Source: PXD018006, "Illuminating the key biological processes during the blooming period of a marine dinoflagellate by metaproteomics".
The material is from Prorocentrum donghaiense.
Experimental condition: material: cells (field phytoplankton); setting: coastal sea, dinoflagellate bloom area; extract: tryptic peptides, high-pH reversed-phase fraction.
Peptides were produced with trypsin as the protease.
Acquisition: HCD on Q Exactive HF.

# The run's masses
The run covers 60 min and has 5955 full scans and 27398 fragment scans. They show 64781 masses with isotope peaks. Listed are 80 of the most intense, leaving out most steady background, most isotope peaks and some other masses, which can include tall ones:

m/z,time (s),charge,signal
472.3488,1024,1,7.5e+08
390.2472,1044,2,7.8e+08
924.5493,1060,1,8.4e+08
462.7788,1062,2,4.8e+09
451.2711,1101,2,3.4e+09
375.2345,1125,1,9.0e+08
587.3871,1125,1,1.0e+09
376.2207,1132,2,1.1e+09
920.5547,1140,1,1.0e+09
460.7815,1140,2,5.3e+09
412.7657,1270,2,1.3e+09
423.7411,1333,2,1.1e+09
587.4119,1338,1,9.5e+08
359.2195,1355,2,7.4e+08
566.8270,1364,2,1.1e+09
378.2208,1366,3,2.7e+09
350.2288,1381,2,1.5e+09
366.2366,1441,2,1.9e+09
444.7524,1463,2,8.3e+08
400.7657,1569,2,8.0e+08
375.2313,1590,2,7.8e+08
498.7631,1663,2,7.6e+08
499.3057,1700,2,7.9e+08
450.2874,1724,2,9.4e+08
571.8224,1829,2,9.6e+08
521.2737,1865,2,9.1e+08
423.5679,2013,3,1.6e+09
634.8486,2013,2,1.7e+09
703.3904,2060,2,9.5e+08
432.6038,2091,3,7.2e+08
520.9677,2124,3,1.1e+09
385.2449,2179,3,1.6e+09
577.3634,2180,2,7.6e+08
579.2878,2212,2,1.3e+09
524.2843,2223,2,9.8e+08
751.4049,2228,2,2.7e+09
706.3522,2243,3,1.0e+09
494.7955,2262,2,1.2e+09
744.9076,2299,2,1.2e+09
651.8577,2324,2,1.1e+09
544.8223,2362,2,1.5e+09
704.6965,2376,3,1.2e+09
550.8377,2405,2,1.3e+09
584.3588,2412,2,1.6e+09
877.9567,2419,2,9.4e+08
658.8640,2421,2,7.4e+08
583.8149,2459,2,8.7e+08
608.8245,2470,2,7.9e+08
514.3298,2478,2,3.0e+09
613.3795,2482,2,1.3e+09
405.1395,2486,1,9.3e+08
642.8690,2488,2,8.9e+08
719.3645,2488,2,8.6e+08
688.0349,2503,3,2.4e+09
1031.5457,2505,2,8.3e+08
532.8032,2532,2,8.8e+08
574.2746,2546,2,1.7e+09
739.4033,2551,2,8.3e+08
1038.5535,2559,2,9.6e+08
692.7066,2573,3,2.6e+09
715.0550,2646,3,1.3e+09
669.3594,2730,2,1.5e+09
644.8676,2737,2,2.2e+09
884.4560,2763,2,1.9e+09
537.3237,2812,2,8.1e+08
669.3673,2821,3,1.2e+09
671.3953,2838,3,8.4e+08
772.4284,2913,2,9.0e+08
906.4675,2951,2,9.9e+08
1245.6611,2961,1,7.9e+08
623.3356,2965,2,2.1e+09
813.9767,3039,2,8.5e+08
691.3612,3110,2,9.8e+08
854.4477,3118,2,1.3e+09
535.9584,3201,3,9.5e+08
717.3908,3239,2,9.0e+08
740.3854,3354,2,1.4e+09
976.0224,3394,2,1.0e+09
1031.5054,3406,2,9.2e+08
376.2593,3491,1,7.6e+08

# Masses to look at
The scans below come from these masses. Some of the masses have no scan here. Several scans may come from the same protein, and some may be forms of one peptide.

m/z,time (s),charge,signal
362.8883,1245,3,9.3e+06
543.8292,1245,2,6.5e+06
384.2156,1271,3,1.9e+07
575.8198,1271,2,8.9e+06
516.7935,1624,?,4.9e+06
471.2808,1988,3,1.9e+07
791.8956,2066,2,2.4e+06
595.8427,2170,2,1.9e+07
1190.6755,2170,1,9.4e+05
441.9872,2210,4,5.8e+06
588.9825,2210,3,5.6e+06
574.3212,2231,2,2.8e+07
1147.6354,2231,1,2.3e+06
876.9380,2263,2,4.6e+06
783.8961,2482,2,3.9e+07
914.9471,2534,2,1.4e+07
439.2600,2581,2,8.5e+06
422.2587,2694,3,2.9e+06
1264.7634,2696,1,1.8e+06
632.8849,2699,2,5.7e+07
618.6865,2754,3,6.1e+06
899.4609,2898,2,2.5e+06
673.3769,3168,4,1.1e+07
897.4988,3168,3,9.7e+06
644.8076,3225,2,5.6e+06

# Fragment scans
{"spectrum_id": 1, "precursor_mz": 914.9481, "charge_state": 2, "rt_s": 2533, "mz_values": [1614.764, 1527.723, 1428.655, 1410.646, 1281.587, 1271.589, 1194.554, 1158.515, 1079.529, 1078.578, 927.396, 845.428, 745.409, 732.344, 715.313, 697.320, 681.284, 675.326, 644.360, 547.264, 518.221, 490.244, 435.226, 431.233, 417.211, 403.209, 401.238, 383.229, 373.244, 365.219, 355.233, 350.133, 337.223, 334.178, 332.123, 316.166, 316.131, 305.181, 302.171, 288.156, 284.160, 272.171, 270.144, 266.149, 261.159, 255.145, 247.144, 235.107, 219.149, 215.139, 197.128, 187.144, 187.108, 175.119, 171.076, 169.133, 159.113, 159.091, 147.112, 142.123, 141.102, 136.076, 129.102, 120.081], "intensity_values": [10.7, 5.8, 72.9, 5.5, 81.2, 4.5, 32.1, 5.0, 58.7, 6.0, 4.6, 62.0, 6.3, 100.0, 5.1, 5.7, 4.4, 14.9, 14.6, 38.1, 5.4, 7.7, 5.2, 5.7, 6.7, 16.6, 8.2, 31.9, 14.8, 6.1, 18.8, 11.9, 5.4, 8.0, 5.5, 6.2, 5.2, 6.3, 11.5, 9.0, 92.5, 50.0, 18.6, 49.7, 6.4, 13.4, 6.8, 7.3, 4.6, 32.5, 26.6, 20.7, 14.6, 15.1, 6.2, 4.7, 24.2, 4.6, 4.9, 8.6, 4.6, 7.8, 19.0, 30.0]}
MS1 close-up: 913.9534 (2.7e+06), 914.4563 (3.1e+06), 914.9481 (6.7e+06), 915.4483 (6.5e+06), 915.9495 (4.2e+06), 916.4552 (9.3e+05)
Candidate sequences:
1) LTSVFSDYALGQGSMPR (99%)
Source protein: Uncharacterized protein (PCOR1329_LOCUS34510, A0ABN9T128, Prorocentrum cordatum)
Fragment assignments:
- y(7), 732.34
- b(3)-H2O, 284.16
- y(12), 1281.59
- y(13), 1428.66
- y(8), 845.43
- y(10), 1079.53
- y(2), 272.17
- y(5), 547.26
- b(2), 215.14
- y(11), 1194.55
- b(4)-H2O, 383.23
- immonium F, 120.08
- b(2)-H2O, 197.13
- int(SV-CO), 159.11
- a(2), 187.14
- int(TSV-H2O), 270.14
- y(3), 403.21
- y(1), 175.12
- y(6), 675.33
- a(4), 373.24
- int(SV), 187.11
- y(2)-NH3, 255.15
- int(FSD), 350.13
- b(3), 302.17
- y(15), 1614.76
- int(TSV), 288.16
- b(4), 401.24
- int(SVF), 334.18
- immonium Y, 136.08
- y(4), 490.24
- int(FS), 235.11
- int(VF), 247.14
- int(SVF-H2O), 316.17
- y(14), 1527.72
- y(13)-H2O, 1410.65
- int(FSD-H2O), 332.12
- int(SMP), 316.13
- int(TSVF), 435.23
- y(7)-NH3, 715.31
- int(VF-CO), 219.15

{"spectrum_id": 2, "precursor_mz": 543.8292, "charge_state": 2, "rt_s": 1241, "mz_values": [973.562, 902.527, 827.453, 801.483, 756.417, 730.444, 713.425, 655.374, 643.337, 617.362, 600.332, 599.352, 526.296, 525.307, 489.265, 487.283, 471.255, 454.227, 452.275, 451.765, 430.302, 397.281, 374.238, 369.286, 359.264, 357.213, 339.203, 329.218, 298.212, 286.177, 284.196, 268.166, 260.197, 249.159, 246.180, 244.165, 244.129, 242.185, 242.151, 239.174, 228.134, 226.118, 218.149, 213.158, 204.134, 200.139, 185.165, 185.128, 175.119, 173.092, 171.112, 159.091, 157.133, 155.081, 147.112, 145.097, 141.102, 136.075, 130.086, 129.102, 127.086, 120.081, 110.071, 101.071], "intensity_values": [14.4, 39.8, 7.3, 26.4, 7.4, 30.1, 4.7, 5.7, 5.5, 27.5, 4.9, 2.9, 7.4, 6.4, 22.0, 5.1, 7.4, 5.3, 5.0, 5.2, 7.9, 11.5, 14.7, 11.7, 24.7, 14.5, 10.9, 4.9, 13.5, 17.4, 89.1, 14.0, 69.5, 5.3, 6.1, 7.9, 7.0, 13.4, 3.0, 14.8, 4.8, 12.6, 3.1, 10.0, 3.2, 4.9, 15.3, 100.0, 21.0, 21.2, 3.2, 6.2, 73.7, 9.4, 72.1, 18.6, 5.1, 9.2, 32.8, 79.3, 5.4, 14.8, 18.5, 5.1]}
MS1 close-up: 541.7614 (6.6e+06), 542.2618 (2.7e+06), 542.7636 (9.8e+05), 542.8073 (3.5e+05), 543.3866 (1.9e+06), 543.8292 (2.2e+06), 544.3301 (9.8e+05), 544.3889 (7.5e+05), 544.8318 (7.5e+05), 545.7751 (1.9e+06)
Candidate sequences:
1) IATALKDNLK (99%)
Source protein: Clathrin/coatomer adaptor adaptin-like N-terminal domain-containing protein (PCOR1329_LOCUS67751, A0ABN9WIS3, Prorocentrum cordatum)
Fragment assignments:
- b(2), 185.13
- y(1)-H2O, 129.10
- a(2), 157.13
- y(1), 147.11
- y(2), 260.20
- y(8), 902.53
- y(1)-NH3, 130.09
- y(6), 730.44
- y(5), 617.36
- y(7), 801.48
- y(4), 489.27
- int(AT), 173.09
- int(AT-CO), 145.10
- b(3), 286.18
- y(3), 374.24
- b(4), 357.21
- y(9), 973.56
- b(3)-H2O, 268.17
- y(2)-H2O, 242.19
- b(4)-H2O, 339.20
- int(AT-H2O), 155.08
- y(4)-H2O, 471.26
- b(8), 827.45
- int(KD), 244.13
- y(8)^2, 451.77
- y(9)^2, 487.28
- a(4), 329.22
- y(5)-NH3, 600.33
- int(NL-CO), 200.14
- int(NL), 228.13
- b(7), 713.43
- y(5)-H2O, 599.35

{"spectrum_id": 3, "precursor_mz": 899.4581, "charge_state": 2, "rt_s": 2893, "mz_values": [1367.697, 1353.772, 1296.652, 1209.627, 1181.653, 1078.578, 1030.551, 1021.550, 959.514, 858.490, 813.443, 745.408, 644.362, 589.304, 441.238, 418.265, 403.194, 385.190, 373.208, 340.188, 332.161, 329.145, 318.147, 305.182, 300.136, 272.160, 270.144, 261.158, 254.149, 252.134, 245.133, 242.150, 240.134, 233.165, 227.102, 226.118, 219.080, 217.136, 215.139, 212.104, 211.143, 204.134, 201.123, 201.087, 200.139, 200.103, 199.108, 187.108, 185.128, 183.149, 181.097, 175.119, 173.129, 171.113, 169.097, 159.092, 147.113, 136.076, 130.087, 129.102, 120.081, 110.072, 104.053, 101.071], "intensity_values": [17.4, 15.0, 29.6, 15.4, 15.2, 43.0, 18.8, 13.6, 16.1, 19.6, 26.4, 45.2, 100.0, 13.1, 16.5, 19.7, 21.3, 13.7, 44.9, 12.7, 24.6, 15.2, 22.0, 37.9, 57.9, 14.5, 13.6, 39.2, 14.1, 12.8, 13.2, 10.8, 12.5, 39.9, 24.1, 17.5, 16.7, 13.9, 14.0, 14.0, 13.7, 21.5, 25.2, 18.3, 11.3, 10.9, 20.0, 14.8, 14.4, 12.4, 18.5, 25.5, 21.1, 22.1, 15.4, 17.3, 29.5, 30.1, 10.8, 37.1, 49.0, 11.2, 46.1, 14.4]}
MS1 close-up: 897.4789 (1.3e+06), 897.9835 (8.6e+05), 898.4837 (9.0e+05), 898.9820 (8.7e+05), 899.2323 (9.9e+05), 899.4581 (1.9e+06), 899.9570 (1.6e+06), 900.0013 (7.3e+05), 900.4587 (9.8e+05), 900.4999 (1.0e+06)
Candidate sequences:
1) VSMLASMGYITPEITGK (75%)
Fragment assignments:
- y(6), 644.36
- b(3)-H2O, 300.14
- immonium M, 104.05
- y(7), 745.41
- y(10), 1078.58
- y(3), 305.18
- y(1)-H2O, 129.10
- immonium Y, 136.08
- y(12), 1296.65
- y(1), 147.11
- int(SML), 332.16
- int(PE), 227.10
- int(TP-CO), 171.11
- b(3), 318.15
- y(2), 204.13
- int(TP), 199.11
- y(4), 418.27
- y(8), 858.49
- int(TP-H2O), 181.10
- y(13), 1367.70
- int(SM), 219.08
- y(11), 1209.63
- b(2)-H2O, 169.10
- b(2), 187.11
- int(LAS), 272.16
- int(LA), 185.13
- int(LAS-H2O), 254.15
- int(IT), 215.14
- int(ML-CO), 217.14
- y(9), 1021.55
- int(ML), 245.13
- b(6), 589.30
- int(PEI), 340.19
- y(1)-NH3, 130.09

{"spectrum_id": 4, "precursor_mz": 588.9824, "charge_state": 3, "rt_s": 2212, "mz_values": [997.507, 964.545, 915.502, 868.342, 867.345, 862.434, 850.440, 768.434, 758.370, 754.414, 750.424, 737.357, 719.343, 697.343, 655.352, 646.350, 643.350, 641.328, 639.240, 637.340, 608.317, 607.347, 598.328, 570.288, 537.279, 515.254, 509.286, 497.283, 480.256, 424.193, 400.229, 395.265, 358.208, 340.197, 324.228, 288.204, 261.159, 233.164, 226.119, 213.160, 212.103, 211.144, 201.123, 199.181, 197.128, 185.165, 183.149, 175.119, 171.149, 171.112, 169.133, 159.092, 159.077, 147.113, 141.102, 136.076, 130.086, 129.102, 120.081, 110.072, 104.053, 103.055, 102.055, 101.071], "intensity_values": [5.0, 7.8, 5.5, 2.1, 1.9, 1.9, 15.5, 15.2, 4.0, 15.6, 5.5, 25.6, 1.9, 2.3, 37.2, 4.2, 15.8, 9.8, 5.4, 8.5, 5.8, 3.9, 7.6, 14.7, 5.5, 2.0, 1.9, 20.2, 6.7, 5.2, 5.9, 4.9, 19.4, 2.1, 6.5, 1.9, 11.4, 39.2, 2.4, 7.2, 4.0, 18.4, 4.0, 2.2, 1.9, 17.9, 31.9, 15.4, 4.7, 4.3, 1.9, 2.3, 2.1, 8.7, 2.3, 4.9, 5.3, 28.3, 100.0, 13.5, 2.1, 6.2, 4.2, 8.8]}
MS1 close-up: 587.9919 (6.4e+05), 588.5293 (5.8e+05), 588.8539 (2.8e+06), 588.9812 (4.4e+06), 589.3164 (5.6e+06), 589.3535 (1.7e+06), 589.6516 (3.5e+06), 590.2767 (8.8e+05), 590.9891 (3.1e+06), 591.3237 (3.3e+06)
Candidate sequences:
1) AHSQIAEIFIGTPPQR (99%)
Source protein: Peptidase A1 domain-containing protein (PCOR1329_LOCUS46869, A0ABN9UCK9, Prorocentrum cordatum)
Fragment assignments:
- immonium F, 120.08
- int(IF-CO), 233.16
- y(6), 655.35
- b(7), 737.36
- y(4), 497.28
- b(8), 850.44
- y(1), 175.12
- y(7), 768.43
- immonium H, 110.07
- int(IF), 261.16
- immonium Q, 101.07
- y(6)-H2O, 637.34
- y(5), 598.33
- y(4)-NH3, 480.26
- y(3), 400.23
- b(6), 608.32
- y(7)-H2O, 750.42
- b(5), 537.28
- y(8), 915.50
- b(4), 424.19
- b(9), 997.51
- int(IG), 171.11
- immonium E, 102.06
- int(PQ), 226.12
- int(GT), 159.08
- b(7)-H2O, 719.34
- a(5), 509.29

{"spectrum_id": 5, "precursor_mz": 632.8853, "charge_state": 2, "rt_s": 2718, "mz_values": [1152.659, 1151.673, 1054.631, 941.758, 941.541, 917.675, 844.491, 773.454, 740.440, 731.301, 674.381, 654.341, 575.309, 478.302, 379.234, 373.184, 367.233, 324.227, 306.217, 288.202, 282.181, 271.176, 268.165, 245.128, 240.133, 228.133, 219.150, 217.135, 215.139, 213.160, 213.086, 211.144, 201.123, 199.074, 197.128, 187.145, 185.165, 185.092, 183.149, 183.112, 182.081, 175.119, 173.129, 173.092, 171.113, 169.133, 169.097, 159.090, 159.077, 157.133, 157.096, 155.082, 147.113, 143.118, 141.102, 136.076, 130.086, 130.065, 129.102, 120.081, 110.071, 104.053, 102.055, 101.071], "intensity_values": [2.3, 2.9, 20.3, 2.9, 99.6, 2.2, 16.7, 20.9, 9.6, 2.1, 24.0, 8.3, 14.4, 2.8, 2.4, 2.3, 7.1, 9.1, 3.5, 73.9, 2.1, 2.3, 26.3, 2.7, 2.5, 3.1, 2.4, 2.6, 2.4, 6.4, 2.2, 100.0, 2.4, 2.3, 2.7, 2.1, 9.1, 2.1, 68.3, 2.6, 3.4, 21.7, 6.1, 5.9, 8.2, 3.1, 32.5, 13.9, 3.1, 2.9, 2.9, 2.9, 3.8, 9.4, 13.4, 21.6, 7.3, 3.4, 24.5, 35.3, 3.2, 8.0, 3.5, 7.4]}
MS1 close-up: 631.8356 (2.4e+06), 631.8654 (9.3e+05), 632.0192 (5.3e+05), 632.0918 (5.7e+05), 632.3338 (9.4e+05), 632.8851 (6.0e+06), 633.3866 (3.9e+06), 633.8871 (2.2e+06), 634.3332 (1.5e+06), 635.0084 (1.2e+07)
Candidate sequences:
1) IPLPAVVTADLR (99%)
Source protein: Electron transfer flavoprotein alpha/beta-subunit N-terminal domain-containing protein (PCOR1329_LOCUS5765, A0ABN9PT65, Prorocentrum cordatum)
Fragment assignments:
- b(2), 211.14
- y(9), 941.54
- y(2), 288.20
- a(2), 183.15
- int(PA), 169.10
- int(PAV), 268.17
- y(6), 674.38
- y(1), 175.12
- y(7), 773.45
- y(10), 1054.63
- y(8), 844.49
- y(5), 575.31
- int(PA-CO), 141.10
- int(AV-CO), 143.12
- b(3), 324.23
- int(AV), 171.11
- int(PAVV), 367.23
- int(VT-CO), 173.13
- int(TA), 173.09
- b(3)-H2O, 306.22
- int(TA-H2O), 155.08
- y(11), 1151.67
- int(PLPAV), 478.30
- int(VT-H2O), 183.11
- int(VT), 201.12
- int(PLPA), 379.23
- y(2)-NH3, 271.18
- int(LPA), 282.18

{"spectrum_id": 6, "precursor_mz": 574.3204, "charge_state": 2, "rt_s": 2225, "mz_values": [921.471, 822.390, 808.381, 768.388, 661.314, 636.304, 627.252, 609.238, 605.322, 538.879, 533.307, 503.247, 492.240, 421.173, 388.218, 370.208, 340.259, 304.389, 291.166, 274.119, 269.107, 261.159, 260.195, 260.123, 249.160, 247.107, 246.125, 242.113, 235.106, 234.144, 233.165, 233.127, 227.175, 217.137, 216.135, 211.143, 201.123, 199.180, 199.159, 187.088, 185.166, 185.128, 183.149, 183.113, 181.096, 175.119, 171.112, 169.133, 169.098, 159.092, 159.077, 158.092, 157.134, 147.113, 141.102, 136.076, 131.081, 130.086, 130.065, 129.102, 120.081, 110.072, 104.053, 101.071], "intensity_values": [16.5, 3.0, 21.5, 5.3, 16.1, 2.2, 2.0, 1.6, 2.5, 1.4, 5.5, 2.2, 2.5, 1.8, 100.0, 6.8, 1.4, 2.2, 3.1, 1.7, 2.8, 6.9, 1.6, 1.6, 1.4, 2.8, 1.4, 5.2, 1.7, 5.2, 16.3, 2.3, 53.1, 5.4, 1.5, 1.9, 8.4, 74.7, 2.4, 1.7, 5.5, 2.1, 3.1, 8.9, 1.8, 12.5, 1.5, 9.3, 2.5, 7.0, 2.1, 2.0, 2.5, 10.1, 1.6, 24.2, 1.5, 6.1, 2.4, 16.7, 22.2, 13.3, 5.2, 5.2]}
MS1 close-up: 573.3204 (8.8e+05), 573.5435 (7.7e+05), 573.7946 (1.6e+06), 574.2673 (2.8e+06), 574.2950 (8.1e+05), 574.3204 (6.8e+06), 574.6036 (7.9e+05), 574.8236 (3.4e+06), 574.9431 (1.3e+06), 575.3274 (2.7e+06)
Candidate sequences:
1) LIIFSADPGSK (99%)
Source protein: K Homology domain-containing protein (PCOR1329_LOCUS66538, A0ABN9WEC0, Prorocentrum cordatum)
Fragment assignments:
- y(4), 388.22
- a(2), 199.18
- b(2), 227.18
- immonium F, 120.08
- y(8), 808.38
- y(1)-H2O, 129.10
- y(9), 921.47
- int(IF-CO), 233.17
- y(7), 661.31
- y(1), 147.11
- int(IF), 261.16
- y(4)-H2O, 370.21
- y(1)-NH3, 130.09
- y(2), 234.14
- int(PGS), 242.11
- y(3), 291.17
- y(5), 503.25
- int(SA), 159.08
- int(FSAD), 421.17
- int(FS), 235.11
- int(SA-CO), 131.08
- y(2)-H2O, 216.14
- b(3), 340.26

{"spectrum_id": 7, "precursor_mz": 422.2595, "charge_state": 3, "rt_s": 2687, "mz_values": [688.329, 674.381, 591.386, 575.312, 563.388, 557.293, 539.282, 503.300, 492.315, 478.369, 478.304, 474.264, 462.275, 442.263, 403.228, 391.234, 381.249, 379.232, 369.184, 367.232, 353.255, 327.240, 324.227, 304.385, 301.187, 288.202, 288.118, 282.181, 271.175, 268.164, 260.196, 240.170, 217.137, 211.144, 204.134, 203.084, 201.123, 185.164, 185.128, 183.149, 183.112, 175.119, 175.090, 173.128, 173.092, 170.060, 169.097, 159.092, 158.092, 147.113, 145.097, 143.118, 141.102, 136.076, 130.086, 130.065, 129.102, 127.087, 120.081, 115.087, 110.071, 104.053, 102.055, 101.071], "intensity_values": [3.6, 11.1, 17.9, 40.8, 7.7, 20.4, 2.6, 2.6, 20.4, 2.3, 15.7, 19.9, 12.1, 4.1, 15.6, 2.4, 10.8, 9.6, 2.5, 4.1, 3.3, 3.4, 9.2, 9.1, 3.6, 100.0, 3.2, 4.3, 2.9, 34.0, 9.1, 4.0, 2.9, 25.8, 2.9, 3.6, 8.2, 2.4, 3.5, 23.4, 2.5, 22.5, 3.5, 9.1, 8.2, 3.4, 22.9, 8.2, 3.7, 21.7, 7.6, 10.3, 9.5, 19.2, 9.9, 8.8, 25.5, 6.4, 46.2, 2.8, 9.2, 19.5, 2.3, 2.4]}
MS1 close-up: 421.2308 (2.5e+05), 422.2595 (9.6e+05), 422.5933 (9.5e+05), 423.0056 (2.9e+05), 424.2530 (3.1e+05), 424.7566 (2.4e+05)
Same neutral mass as scan 5, in a different charge state. Shared peaks include scan 5's b(2), b(3), y(1), y(2), y(5) and y(6).
Candidate sequences:
1) IPLPAVVTADLR (99%)
Source protein: Electron transfer flavoprotein alpha/beta-subunit N-terminal domain-containing protein (PCOR1329_LOCUS5765, A0ABN9PT65, Prorocentrum cordatum)
Fragment assignments:
- y(2), 288.20
- y(5), 575.31
- int(PAV), 268.16
- b(2), 211.14
- a(2), 183.15
- int(PA), 169.10
- y(1), 175.12
- b(5), 492.32
- y(4), 474.26
- b(6), 591.39
- int(PLPAV), 478.30
- y(3), 403.23
- y(9)-H2O^2, 462.28
- y(6), 674.38
- int(LPAV), 381.25
- int(PLPA), 379.23
- int(PA-CO), 141.10
- b(3), 324.23
- int(VT-CO), 173.13
- int(TA), 173.09
- int(VT), 201.12
- a(6), 563.39
- int(TA-CO), 145.10
- int(LPA), 282.18
- int(PAVV), 367.23
- y(1)-NH3, 158.09
- int(TAD), 288.12
- y(2)-NH3, 271.18
- int(VT-H2O), 183.11

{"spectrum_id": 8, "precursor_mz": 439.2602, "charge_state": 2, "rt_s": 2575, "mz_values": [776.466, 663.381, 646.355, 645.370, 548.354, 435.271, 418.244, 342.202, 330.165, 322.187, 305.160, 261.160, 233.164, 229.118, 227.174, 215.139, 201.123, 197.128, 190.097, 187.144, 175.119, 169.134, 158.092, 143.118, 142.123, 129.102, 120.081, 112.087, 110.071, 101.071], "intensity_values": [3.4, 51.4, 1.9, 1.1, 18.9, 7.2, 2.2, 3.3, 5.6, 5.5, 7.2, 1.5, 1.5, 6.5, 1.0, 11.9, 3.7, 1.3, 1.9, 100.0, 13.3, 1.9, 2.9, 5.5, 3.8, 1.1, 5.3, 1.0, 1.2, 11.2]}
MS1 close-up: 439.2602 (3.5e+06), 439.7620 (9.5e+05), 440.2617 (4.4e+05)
Candidate sequences:
1) TLDLLFR (95%)
2) TIDLLFR (5%)
Source protein: Clathrin/coatomer adaptor adaptin-like N-terminal domain-containing protein (PCOR1329_LOCUS31873, A0ABN9SR62, Prorocentrum cordatum)
Fragment assignments (best match):
- a(2), 187.14
- y(5), 663.38
- y(4), 548.35
- y(1), 175.12
- b(2), 215.14
- y(3), 435.27
- y(2)-NH3, 305.16
- int(LD), 229.12
- b(3), 330.17
- y(2), 322.19
- immonium F, 120.08
- int(LD-CO), 201.12
- y(6), 776.47
- int(LDL), 342.20
- y(1)-NH3, 158.09
- y(3)-NH3, 418.24
- y(5)-NH3, 646.36
- int(LF-CO), 233.16
- int(LF), 261.16
- b(2)-H2O, 197.13
- y(5)-H2O, 645.37
- int(LL), 227.17
- immonium R-NH3, 112.09

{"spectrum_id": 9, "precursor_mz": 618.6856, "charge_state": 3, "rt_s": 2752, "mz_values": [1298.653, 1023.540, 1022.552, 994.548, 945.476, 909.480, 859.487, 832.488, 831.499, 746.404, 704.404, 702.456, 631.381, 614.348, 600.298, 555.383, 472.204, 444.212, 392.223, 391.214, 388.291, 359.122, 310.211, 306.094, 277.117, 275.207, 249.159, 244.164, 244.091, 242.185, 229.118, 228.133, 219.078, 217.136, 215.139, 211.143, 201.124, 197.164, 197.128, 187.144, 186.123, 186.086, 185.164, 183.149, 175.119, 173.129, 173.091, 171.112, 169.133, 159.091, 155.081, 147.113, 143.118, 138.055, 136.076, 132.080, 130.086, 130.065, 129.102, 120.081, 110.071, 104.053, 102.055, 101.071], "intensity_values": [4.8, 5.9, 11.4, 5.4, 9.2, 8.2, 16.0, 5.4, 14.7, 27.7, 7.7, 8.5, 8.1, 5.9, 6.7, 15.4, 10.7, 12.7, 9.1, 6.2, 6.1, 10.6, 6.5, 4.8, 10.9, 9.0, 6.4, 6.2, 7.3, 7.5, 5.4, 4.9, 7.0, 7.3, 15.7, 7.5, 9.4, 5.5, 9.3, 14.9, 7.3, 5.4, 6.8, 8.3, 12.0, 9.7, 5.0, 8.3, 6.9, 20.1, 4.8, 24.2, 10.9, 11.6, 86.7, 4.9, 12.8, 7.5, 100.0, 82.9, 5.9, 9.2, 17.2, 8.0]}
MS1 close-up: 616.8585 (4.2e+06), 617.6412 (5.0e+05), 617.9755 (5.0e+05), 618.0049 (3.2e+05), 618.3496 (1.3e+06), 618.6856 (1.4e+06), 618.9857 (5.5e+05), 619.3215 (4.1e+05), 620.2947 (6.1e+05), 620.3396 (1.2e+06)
Candidate sequences:
1) KLTLVFEYLDQDLKK isolated at M+1 (99%)
Source protein: Cyclin-dependent kinase 2 homolog (PCOR1329_LOCUS55208, A0ABN9V9I5, Prorocentrum cordatum)
Fragment assignments:
- y(1)-H2O, 129.10
- immonium Y, 136.08
- immonium F, 120.08
- y(6), 746.40
- y(1), 147.11
- immonium E, 102.06
- y(7), 859.49
- int(LT), 215.14
- b(5), 555.38
- int(LT-CO), 187.14
- b(7), 831.50
- y(1)-NH3, 130.09
- y(8), 1022.55
- int(FE), 277.12
- int(LDQD), 472.20
- int(DQD), 359.12
- int(LD-CO), 201.12
- int(LT-H2O), 197.13
- y(2), 275.21
- b(6), 702.46
- y(5), 631.38
- immonium Q, 101.07
- b(2), 242.19
- int(DQ), 244.09
- y(3), 388.29
- y(5)-NH3, 614.35
- int(LD), 229.12
- b(8), 994.55
- y(10), 1298.65

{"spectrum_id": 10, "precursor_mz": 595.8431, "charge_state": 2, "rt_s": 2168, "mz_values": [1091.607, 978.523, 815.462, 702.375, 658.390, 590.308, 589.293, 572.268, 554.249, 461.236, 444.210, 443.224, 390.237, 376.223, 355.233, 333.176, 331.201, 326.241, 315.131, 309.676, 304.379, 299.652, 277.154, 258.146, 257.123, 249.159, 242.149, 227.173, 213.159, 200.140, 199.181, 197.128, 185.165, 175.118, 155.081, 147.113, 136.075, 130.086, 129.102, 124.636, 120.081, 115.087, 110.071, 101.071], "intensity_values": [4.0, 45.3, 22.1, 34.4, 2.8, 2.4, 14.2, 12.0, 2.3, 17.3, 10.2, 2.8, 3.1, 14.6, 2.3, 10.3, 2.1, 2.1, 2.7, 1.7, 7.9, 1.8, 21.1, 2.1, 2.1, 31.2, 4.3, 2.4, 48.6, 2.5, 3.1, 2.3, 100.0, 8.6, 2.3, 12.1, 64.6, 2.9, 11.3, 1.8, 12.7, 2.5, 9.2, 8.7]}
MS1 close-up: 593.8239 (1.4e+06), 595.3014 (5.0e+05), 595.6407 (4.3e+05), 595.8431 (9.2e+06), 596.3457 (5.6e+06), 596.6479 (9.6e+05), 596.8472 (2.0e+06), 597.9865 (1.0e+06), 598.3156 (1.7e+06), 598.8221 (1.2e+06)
Candidate sequences:
1) VLYLLQQGEK (99%)
Source protein: Clathrin/coatomer adaptor adaptin-like N-terminal domain-containing protein (PCOR1329_LOCUS67751, A0ABN9WIS3, Prorocentrum cordatum)
Fragment assignments:
- a(2), 185.17
- immonium Y, 136.08
- b(2), 213.16
- y(8), 978.52
- y(6), 702.38
- int(LY-CO), 249.16
- y(7), 815.46
- int(LY), 277.15
- y(4), 461.24
- b(3), 376.22
- y(5), 589.29
- y(1), 147.11
- y(5)-NH3, 572.27
- y(1)-H2O, 129.10
- y(3), 333.18
- y(4)-NH3, 444.21
- immonium Q, 101.07
- int(LQ), 242.15
- y(9), 1091.61
- int(LYL), 390.24
- int(LL-CO), 199.18
- y(1)-NH3, 130.09
- y(4)-H2O, 443.22
- int(QGE), 315.13
- int(LL), 227.17
- int(LLQ), 355.23
- int(QQ), 257.12
- y(2)-H2O, 258.15

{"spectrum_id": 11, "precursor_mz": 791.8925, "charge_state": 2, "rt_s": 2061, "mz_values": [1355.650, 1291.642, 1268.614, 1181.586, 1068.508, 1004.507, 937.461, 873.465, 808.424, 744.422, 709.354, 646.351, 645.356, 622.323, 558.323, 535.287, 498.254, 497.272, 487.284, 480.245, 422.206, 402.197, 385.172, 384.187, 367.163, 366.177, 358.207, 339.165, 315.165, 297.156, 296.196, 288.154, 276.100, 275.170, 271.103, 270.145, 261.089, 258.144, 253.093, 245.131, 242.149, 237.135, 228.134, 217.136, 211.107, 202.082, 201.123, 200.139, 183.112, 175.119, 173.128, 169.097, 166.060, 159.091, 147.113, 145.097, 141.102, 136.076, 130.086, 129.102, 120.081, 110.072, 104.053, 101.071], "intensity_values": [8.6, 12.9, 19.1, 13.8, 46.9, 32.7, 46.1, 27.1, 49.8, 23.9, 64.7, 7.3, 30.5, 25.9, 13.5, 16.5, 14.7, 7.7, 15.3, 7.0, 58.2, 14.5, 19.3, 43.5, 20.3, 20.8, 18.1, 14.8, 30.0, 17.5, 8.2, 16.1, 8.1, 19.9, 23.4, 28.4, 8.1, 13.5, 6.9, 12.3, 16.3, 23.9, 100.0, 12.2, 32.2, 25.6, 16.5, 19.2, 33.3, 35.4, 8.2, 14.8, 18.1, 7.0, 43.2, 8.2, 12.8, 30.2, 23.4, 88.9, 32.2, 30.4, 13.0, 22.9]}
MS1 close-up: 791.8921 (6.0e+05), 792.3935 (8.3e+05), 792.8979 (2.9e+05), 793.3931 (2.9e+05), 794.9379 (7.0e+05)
Candidate sequences: no confident match

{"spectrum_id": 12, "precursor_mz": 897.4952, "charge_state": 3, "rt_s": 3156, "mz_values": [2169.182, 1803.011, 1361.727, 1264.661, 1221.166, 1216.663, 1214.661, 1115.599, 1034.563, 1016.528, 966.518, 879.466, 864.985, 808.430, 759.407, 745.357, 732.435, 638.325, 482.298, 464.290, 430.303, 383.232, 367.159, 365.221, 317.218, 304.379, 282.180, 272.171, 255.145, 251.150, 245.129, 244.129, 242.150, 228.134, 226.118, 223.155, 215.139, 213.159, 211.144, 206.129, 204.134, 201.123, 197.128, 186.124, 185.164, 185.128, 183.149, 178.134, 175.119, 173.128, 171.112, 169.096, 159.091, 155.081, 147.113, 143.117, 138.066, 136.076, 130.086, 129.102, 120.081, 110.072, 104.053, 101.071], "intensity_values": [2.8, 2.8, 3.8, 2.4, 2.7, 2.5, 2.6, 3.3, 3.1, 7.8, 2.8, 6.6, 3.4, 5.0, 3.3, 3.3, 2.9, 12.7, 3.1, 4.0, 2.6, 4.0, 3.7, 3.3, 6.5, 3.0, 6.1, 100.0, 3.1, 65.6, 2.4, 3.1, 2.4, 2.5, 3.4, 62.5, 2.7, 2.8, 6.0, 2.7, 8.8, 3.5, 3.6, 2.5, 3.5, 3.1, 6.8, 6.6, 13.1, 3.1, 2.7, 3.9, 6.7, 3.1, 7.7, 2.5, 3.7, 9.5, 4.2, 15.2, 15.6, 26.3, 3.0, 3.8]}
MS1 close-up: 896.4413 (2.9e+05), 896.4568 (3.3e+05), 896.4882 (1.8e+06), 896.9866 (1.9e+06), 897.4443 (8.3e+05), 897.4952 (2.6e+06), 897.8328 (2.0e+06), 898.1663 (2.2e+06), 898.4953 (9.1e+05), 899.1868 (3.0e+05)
Candidate sequences:
1) HLPLATVLENQIFVVHAGIPGPDPR (99%)
Source protein: Serine/threonine-protein phosphatase (PCOR1329_LOCUS77644, A0ABN9XQ91, Prorocentrum cordatum)
Fragment assignments:
- y(2), 272.17
- b(2), 251.15
- a(2), 223.16
- immonium H, 110.07
- immonium F, 120.08
- y(1), 175.12
- y(6), 638.33
- y(10), 1016.53
- int(LP-CO), 183.15
- y(9), 879.47
- int(PLA), 282.18
- int(LP), 211.14
- y(8), 808.43
- immonium Q, 101.07
- y(13), 1361.73
- int(PGPD), 367.16
- int(TV), 201.12
- int(VL-CO), 185.16
- y(11), 1115.60
- int(PG), 155.08
- int(LA), 185.13
- int(PLATV), 482.30
- y(2)-NH3, 255.15
- int(TV-CO), 173.13
- b(7), 732.44
- int(VL), 213.16
- int(GI), 171.11
- y(12), 1214.66
- int(GI-CO), 143.12
- b(11), 1216.66
- int(QI), 242.15

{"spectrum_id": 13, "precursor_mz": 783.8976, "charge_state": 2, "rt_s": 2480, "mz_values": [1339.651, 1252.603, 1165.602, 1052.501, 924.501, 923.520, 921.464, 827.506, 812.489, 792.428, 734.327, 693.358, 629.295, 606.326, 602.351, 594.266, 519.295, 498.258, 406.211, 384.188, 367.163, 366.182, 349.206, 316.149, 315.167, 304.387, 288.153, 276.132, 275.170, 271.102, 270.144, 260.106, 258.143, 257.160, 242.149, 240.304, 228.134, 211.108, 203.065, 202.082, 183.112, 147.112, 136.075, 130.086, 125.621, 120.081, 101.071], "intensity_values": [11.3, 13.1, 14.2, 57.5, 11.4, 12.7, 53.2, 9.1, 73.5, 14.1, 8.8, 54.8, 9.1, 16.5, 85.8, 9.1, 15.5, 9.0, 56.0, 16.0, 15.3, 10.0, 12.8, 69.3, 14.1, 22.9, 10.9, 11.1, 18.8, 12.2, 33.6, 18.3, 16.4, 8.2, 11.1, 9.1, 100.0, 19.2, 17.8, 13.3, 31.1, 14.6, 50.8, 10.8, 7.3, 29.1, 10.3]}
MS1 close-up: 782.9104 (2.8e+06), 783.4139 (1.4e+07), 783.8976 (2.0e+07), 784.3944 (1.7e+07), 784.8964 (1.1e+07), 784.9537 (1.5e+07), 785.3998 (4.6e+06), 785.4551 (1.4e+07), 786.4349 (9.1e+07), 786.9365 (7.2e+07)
Candidate sequences: unknown

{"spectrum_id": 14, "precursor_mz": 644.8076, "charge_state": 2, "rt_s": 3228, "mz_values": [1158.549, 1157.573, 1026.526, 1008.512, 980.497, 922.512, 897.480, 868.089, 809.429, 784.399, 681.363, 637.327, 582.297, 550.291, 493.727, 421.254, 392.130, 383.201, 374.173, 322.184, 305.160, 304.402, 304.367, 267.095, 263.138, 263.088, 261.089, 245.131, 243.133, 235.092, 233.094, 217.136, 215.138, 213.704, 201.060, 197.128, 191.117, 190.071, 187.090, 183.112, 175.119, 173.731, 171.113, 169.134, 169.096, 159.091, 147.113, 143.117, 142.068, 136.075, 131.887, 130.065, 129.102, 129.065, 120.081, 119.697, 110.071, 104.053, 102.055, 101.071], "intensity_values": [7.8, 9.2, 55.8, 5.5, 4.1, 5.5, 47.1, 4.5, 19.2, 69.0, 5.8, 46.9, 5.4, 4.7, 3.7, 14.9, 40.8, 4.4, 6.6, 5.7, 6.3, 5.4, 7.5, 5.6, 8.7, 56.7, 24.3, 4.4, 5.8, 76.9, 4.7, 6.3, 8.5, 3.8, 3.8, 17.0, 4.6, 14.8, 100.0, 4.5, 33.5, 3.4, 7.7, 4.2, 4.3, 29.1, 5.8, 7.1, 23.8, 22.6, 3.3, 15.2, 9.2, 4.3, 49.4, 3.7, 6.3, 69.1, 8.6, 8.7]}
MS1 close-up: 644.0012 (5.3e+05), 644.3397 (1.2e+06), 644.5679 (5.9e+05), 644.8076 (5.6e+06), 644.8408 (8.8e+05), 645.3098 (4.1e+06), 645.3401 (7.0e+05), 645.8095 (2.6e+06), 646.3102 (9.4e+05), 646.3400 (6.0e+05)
Candidate sequences:
1) MMELFSEVFR (99%)
Source protein: Serine/threonine-protein phosphatase (PCOR1329_LOCUS77644, A0ABN9XQ91, Prorocentrum cordatum)
Fragment assignments:
- a(2), 235.09
- immonium M, 104.05
- y(6), 784.40
- b(2), 263.09
- y(8), 1026.53
- immonium F, 120.08
- y(7), 897.48
- y(5), 637.33
- b(3), 392.13
- y(1), 175.12
- int(ME), 261.09
- y(3), 421.25
- y(9), 1157.57
- immonium E, 102.06
- int(EL-CO), 215.14
- int(MEL), 374.17
- y(2)-NH3, 305.16
- int(EL), 243.13
- y(2), 322.18
- y(8)-H2O, 1008.51
- int(ME-CO), 233.09
- y(4), 550.29

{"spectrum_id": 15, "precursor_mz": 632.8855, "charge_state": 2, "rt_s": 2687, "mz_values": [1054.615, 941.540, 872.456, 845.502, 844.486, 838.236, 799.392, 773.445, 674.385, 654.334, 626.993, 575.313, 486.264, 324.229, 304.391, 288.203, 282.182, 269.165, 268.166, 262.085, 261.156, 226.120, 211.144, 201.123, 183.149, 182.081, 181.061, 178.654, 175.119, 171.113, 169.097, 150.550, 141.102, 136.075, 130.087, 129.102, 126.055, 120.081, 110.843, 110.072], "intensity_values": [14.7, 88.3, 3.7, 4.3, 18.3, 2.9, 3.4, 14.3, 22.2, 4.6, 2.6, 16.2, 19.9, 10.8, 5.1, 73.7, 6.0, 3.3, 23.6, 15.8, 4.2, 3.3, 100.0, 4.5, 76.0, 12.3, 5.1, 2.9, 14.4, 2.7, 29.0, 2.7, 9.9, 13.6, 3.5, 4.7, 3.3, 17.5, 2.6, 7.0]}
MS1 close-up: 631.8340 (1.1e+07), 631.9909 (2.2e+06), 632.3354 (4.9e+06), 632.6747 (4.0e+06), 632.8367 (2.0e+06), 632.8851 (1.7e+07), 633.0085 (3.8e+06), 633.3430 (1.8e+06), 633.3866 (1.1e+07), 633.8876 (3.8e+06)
The same neutral mass as scan 7, in a different charge state and at about the same time. Shared peaks include that scan's b(2), b(3), y(1), y(2), y(5) and y(6).
Candidate sequences:
1) IPLPAVVTADLR (99%)
Source protein: Electron transfer flavoprotein alpha/beta-subunit N-terminal domain-containing protein (PCOR1329_LOCUS5765, A0ABN9PT65, Prorocentrum cordatum)
Fragment assignments:
- b(2), 211.14
- y(9), 941.54
- a(2), 183.15
- y(2), 288.20
- int(PA), 169.10
- int(PAV), 268.17
- y(6), 674.39
- y(8), 844.49
- y(5), 575.31
- y(10), 1054.62
- y(1), 175.12
- y(7), 773.45
- b(3), 324.23
- int(PA-CO), 141.10
- int(LPA), 282.18
- int(VT), 201.12
- int(AV), 171.11

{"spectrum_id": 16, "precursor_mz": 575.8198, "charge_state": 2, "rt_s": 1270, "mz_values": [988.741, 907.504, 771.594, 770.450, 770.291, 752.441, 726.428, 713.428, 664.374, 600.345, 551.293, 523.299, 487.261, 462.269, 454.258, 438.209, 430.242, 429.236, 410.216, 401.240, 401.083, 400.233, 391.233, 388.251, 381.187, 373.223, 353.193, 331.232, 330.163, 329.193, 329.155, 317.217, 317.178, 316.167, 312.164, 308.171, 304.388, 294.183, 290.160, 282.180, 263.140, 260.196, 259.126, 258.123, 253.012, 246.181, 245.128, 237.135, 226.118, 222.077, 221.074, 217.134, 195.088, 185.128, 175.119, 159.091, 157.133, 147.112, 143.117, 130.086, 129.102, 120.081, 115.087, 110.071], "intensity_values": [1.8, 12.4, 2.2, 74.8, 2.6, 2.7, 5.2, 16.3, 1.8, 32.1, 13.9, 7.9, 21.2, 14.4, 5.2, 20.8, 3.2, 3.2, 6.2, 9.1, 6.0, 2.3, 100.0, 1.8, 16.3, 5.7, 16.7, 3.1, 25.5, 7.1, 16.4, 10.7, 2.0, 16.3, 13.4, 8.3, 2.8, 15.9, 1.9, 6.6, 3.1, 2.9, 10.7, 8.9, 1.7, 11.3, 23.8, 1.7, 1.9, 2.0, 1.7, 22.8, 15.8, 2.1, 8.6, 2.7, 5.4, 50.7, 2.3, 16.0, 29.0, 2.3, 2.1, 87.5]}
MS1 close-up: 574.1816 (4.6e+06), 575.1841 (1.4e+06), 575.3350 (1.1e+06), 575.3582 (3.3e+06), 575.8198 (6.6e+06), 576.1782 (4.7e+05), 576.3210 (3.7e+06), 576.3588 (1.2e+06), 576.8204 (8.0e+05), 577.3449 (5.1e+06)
Candidate sequences:
1) SGVHGIIGTPGR (99%)
Source protein: RNA helicase (PCOR1329_LOCUS11503, A0ABN9QJ04, Prorocentrum cordatum)
Fragment assignments:
- immonium H, 110.07
- y(8), 770.45
- y(6), 600.35
- y(5), 487.26
- b(5), 438.21
- a(4), 353.19
- b(4), 381.19
- y(7), 713.43
- int(HG), 195.09
- b(6), 551.29
- y(3)-NH3, 312.16
- y(9), 907.50
- y(1), 175.12
- int(HGI), 308.17
- y(11)-H2O^2, 523.30
- y(3), 329.19
- a(5), 410.22
- y(9)^2, 454.26
- y(4), 430.24
- y(8)-H2O, 752.44
- b(3)-H2O, 226.12
- b(7), 664.37
- int(VH), 237.14

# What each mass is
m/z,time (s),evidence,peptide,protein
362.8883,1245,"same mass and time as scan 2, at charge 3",IATALKDNLK,Clathrin/coatomer adaptor adaptin-like N-terminal domain-containing protein (A0ABN9WIS3)
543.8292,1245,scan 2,IATALKDNLK,Clathrin/coatomer adaptor adaptin-like N-terminal domain-containing protein (A0ABN9WIS3)
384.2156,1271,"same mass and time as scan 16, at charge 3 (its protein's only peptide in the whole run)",SGVHGIIGTPGR,RNA helicase (A0ABN9QJ04) (rests on one peptide)
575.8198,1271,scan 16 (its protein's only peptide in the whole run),SGVHGIIGTPGR,RNA helicase (A0ABN9QJ04) (rests on one peptide)
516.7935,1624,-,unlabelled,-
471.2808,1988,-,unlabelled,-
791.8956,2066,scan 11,unlabelled,-
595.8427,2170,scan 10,VLYLLQQGEK,Clathrin/coatomer adaptor adaptin-like N-terminal domain-containing protein (A0ABN9WIS3)
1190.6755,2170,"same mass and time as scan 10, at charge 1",VLYLLQQGEK,Clathrin/coatomer adaptor adaptin-like N-terminal domain-containing protein (A0ABN9WIS3)
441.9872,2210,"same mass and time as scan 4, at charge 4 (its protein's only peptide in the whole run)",AHSQIAEIFIGTPPQR,Peptidase A1 domain-containing protein (A0ABN9UCK9) (rests on one peptide)
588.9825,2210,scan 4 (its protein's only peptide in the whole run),AHSQIAEIFIGTPPQR,Peptidase A1 domain-containing protein (A0ABN9UCK9) (rests on one peptide)
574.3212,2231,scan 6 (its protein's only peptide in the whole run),LIIFSADPGSK,K Homology domain-containing protein (A0ABN9WEC0) (rests on one peptide)
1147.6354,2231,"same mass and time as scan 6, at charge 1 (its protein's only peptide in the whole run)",LIIFSADPGSK,K Homology domain-containing protein (A0ABN9WEC0) (rests on one peptide)
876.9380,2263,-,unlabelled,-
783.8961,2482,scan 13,unlabelled,-
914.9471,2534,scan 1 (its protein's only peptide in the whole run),LTSVFSDYALGQGSMPR,Uncharacterized protein (A0ABN9T128) (rests on one peptide)
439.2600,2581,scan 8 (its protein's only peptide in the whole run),TLDLLFR,Clathrin/coatomer adaptor adaptin-like N-terminal domain-containing protein (A0ABN9SR62) (rests on one peptide)
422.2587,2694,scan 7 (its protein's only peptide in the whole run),IPLPAVVTADLR,Electron transfer flavoprotein alpha/beta-subunit N-terminal domain-containing protein (A0ABN9PT65) (rests on one peptide)
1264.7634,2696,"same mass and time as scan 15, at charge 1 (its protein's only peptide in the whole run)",IPLPAVVTADLR,Electron transfer flavoprotein alpha/beta-subunit N-terminal domain-containing protein (A0ABN9PT65) (rests on one peptide)
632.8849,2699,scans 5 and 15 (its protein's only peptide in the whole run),IPLPAVVTADLR,Electron transfer flavoprotein alpha/beta-subunit N-terminal domain-containing protein (A0ABN9PT65) (rests on one peptide)
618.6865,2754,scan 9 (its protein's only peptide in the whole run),KLTLVFEYLDQDLKK isolated at M+1,Cyclin-dependent kinase 2 homolog (A0ABN9V9I5) (rests on one peptide)
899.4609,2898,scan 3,VSMLASMGYITPEITGK (uncertain),-
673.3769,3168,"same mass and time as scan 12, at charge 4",HLPLATVLENQIFVVHAGIPGPDPR,Serine/threonine-protein phosphatase (A0ABN9XQ91)
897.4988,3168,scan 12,HLPLATVLENQIFVVHAGIPGPDPR,Serine/threonine-protein phosphatase (A0ABN9XQ91)
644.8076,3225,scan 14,MMELFSEVFR,Serine/threonine-protein phosphatase (A0ABN9XQ91)

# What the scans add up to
- Scans 2 and 10: 2 peptides of Clathrin/coatomer adaptor adaptin-like N-terminal domain-containing protein (PCOR1329_LOCUS67751, A0ABN9WIS3, Prorocentrum cordatum). These scans cover residues 50-59 and 101-110 of its 178 residues.
- Scans 12 and 14: 2 peptides of Serine/threonine-protein phosphatase (PCOR1329_LOCUS77644, A0ABN9XQ91, Prorocentrum cordatum). These scans cover residues 249-283 of its 448 residues.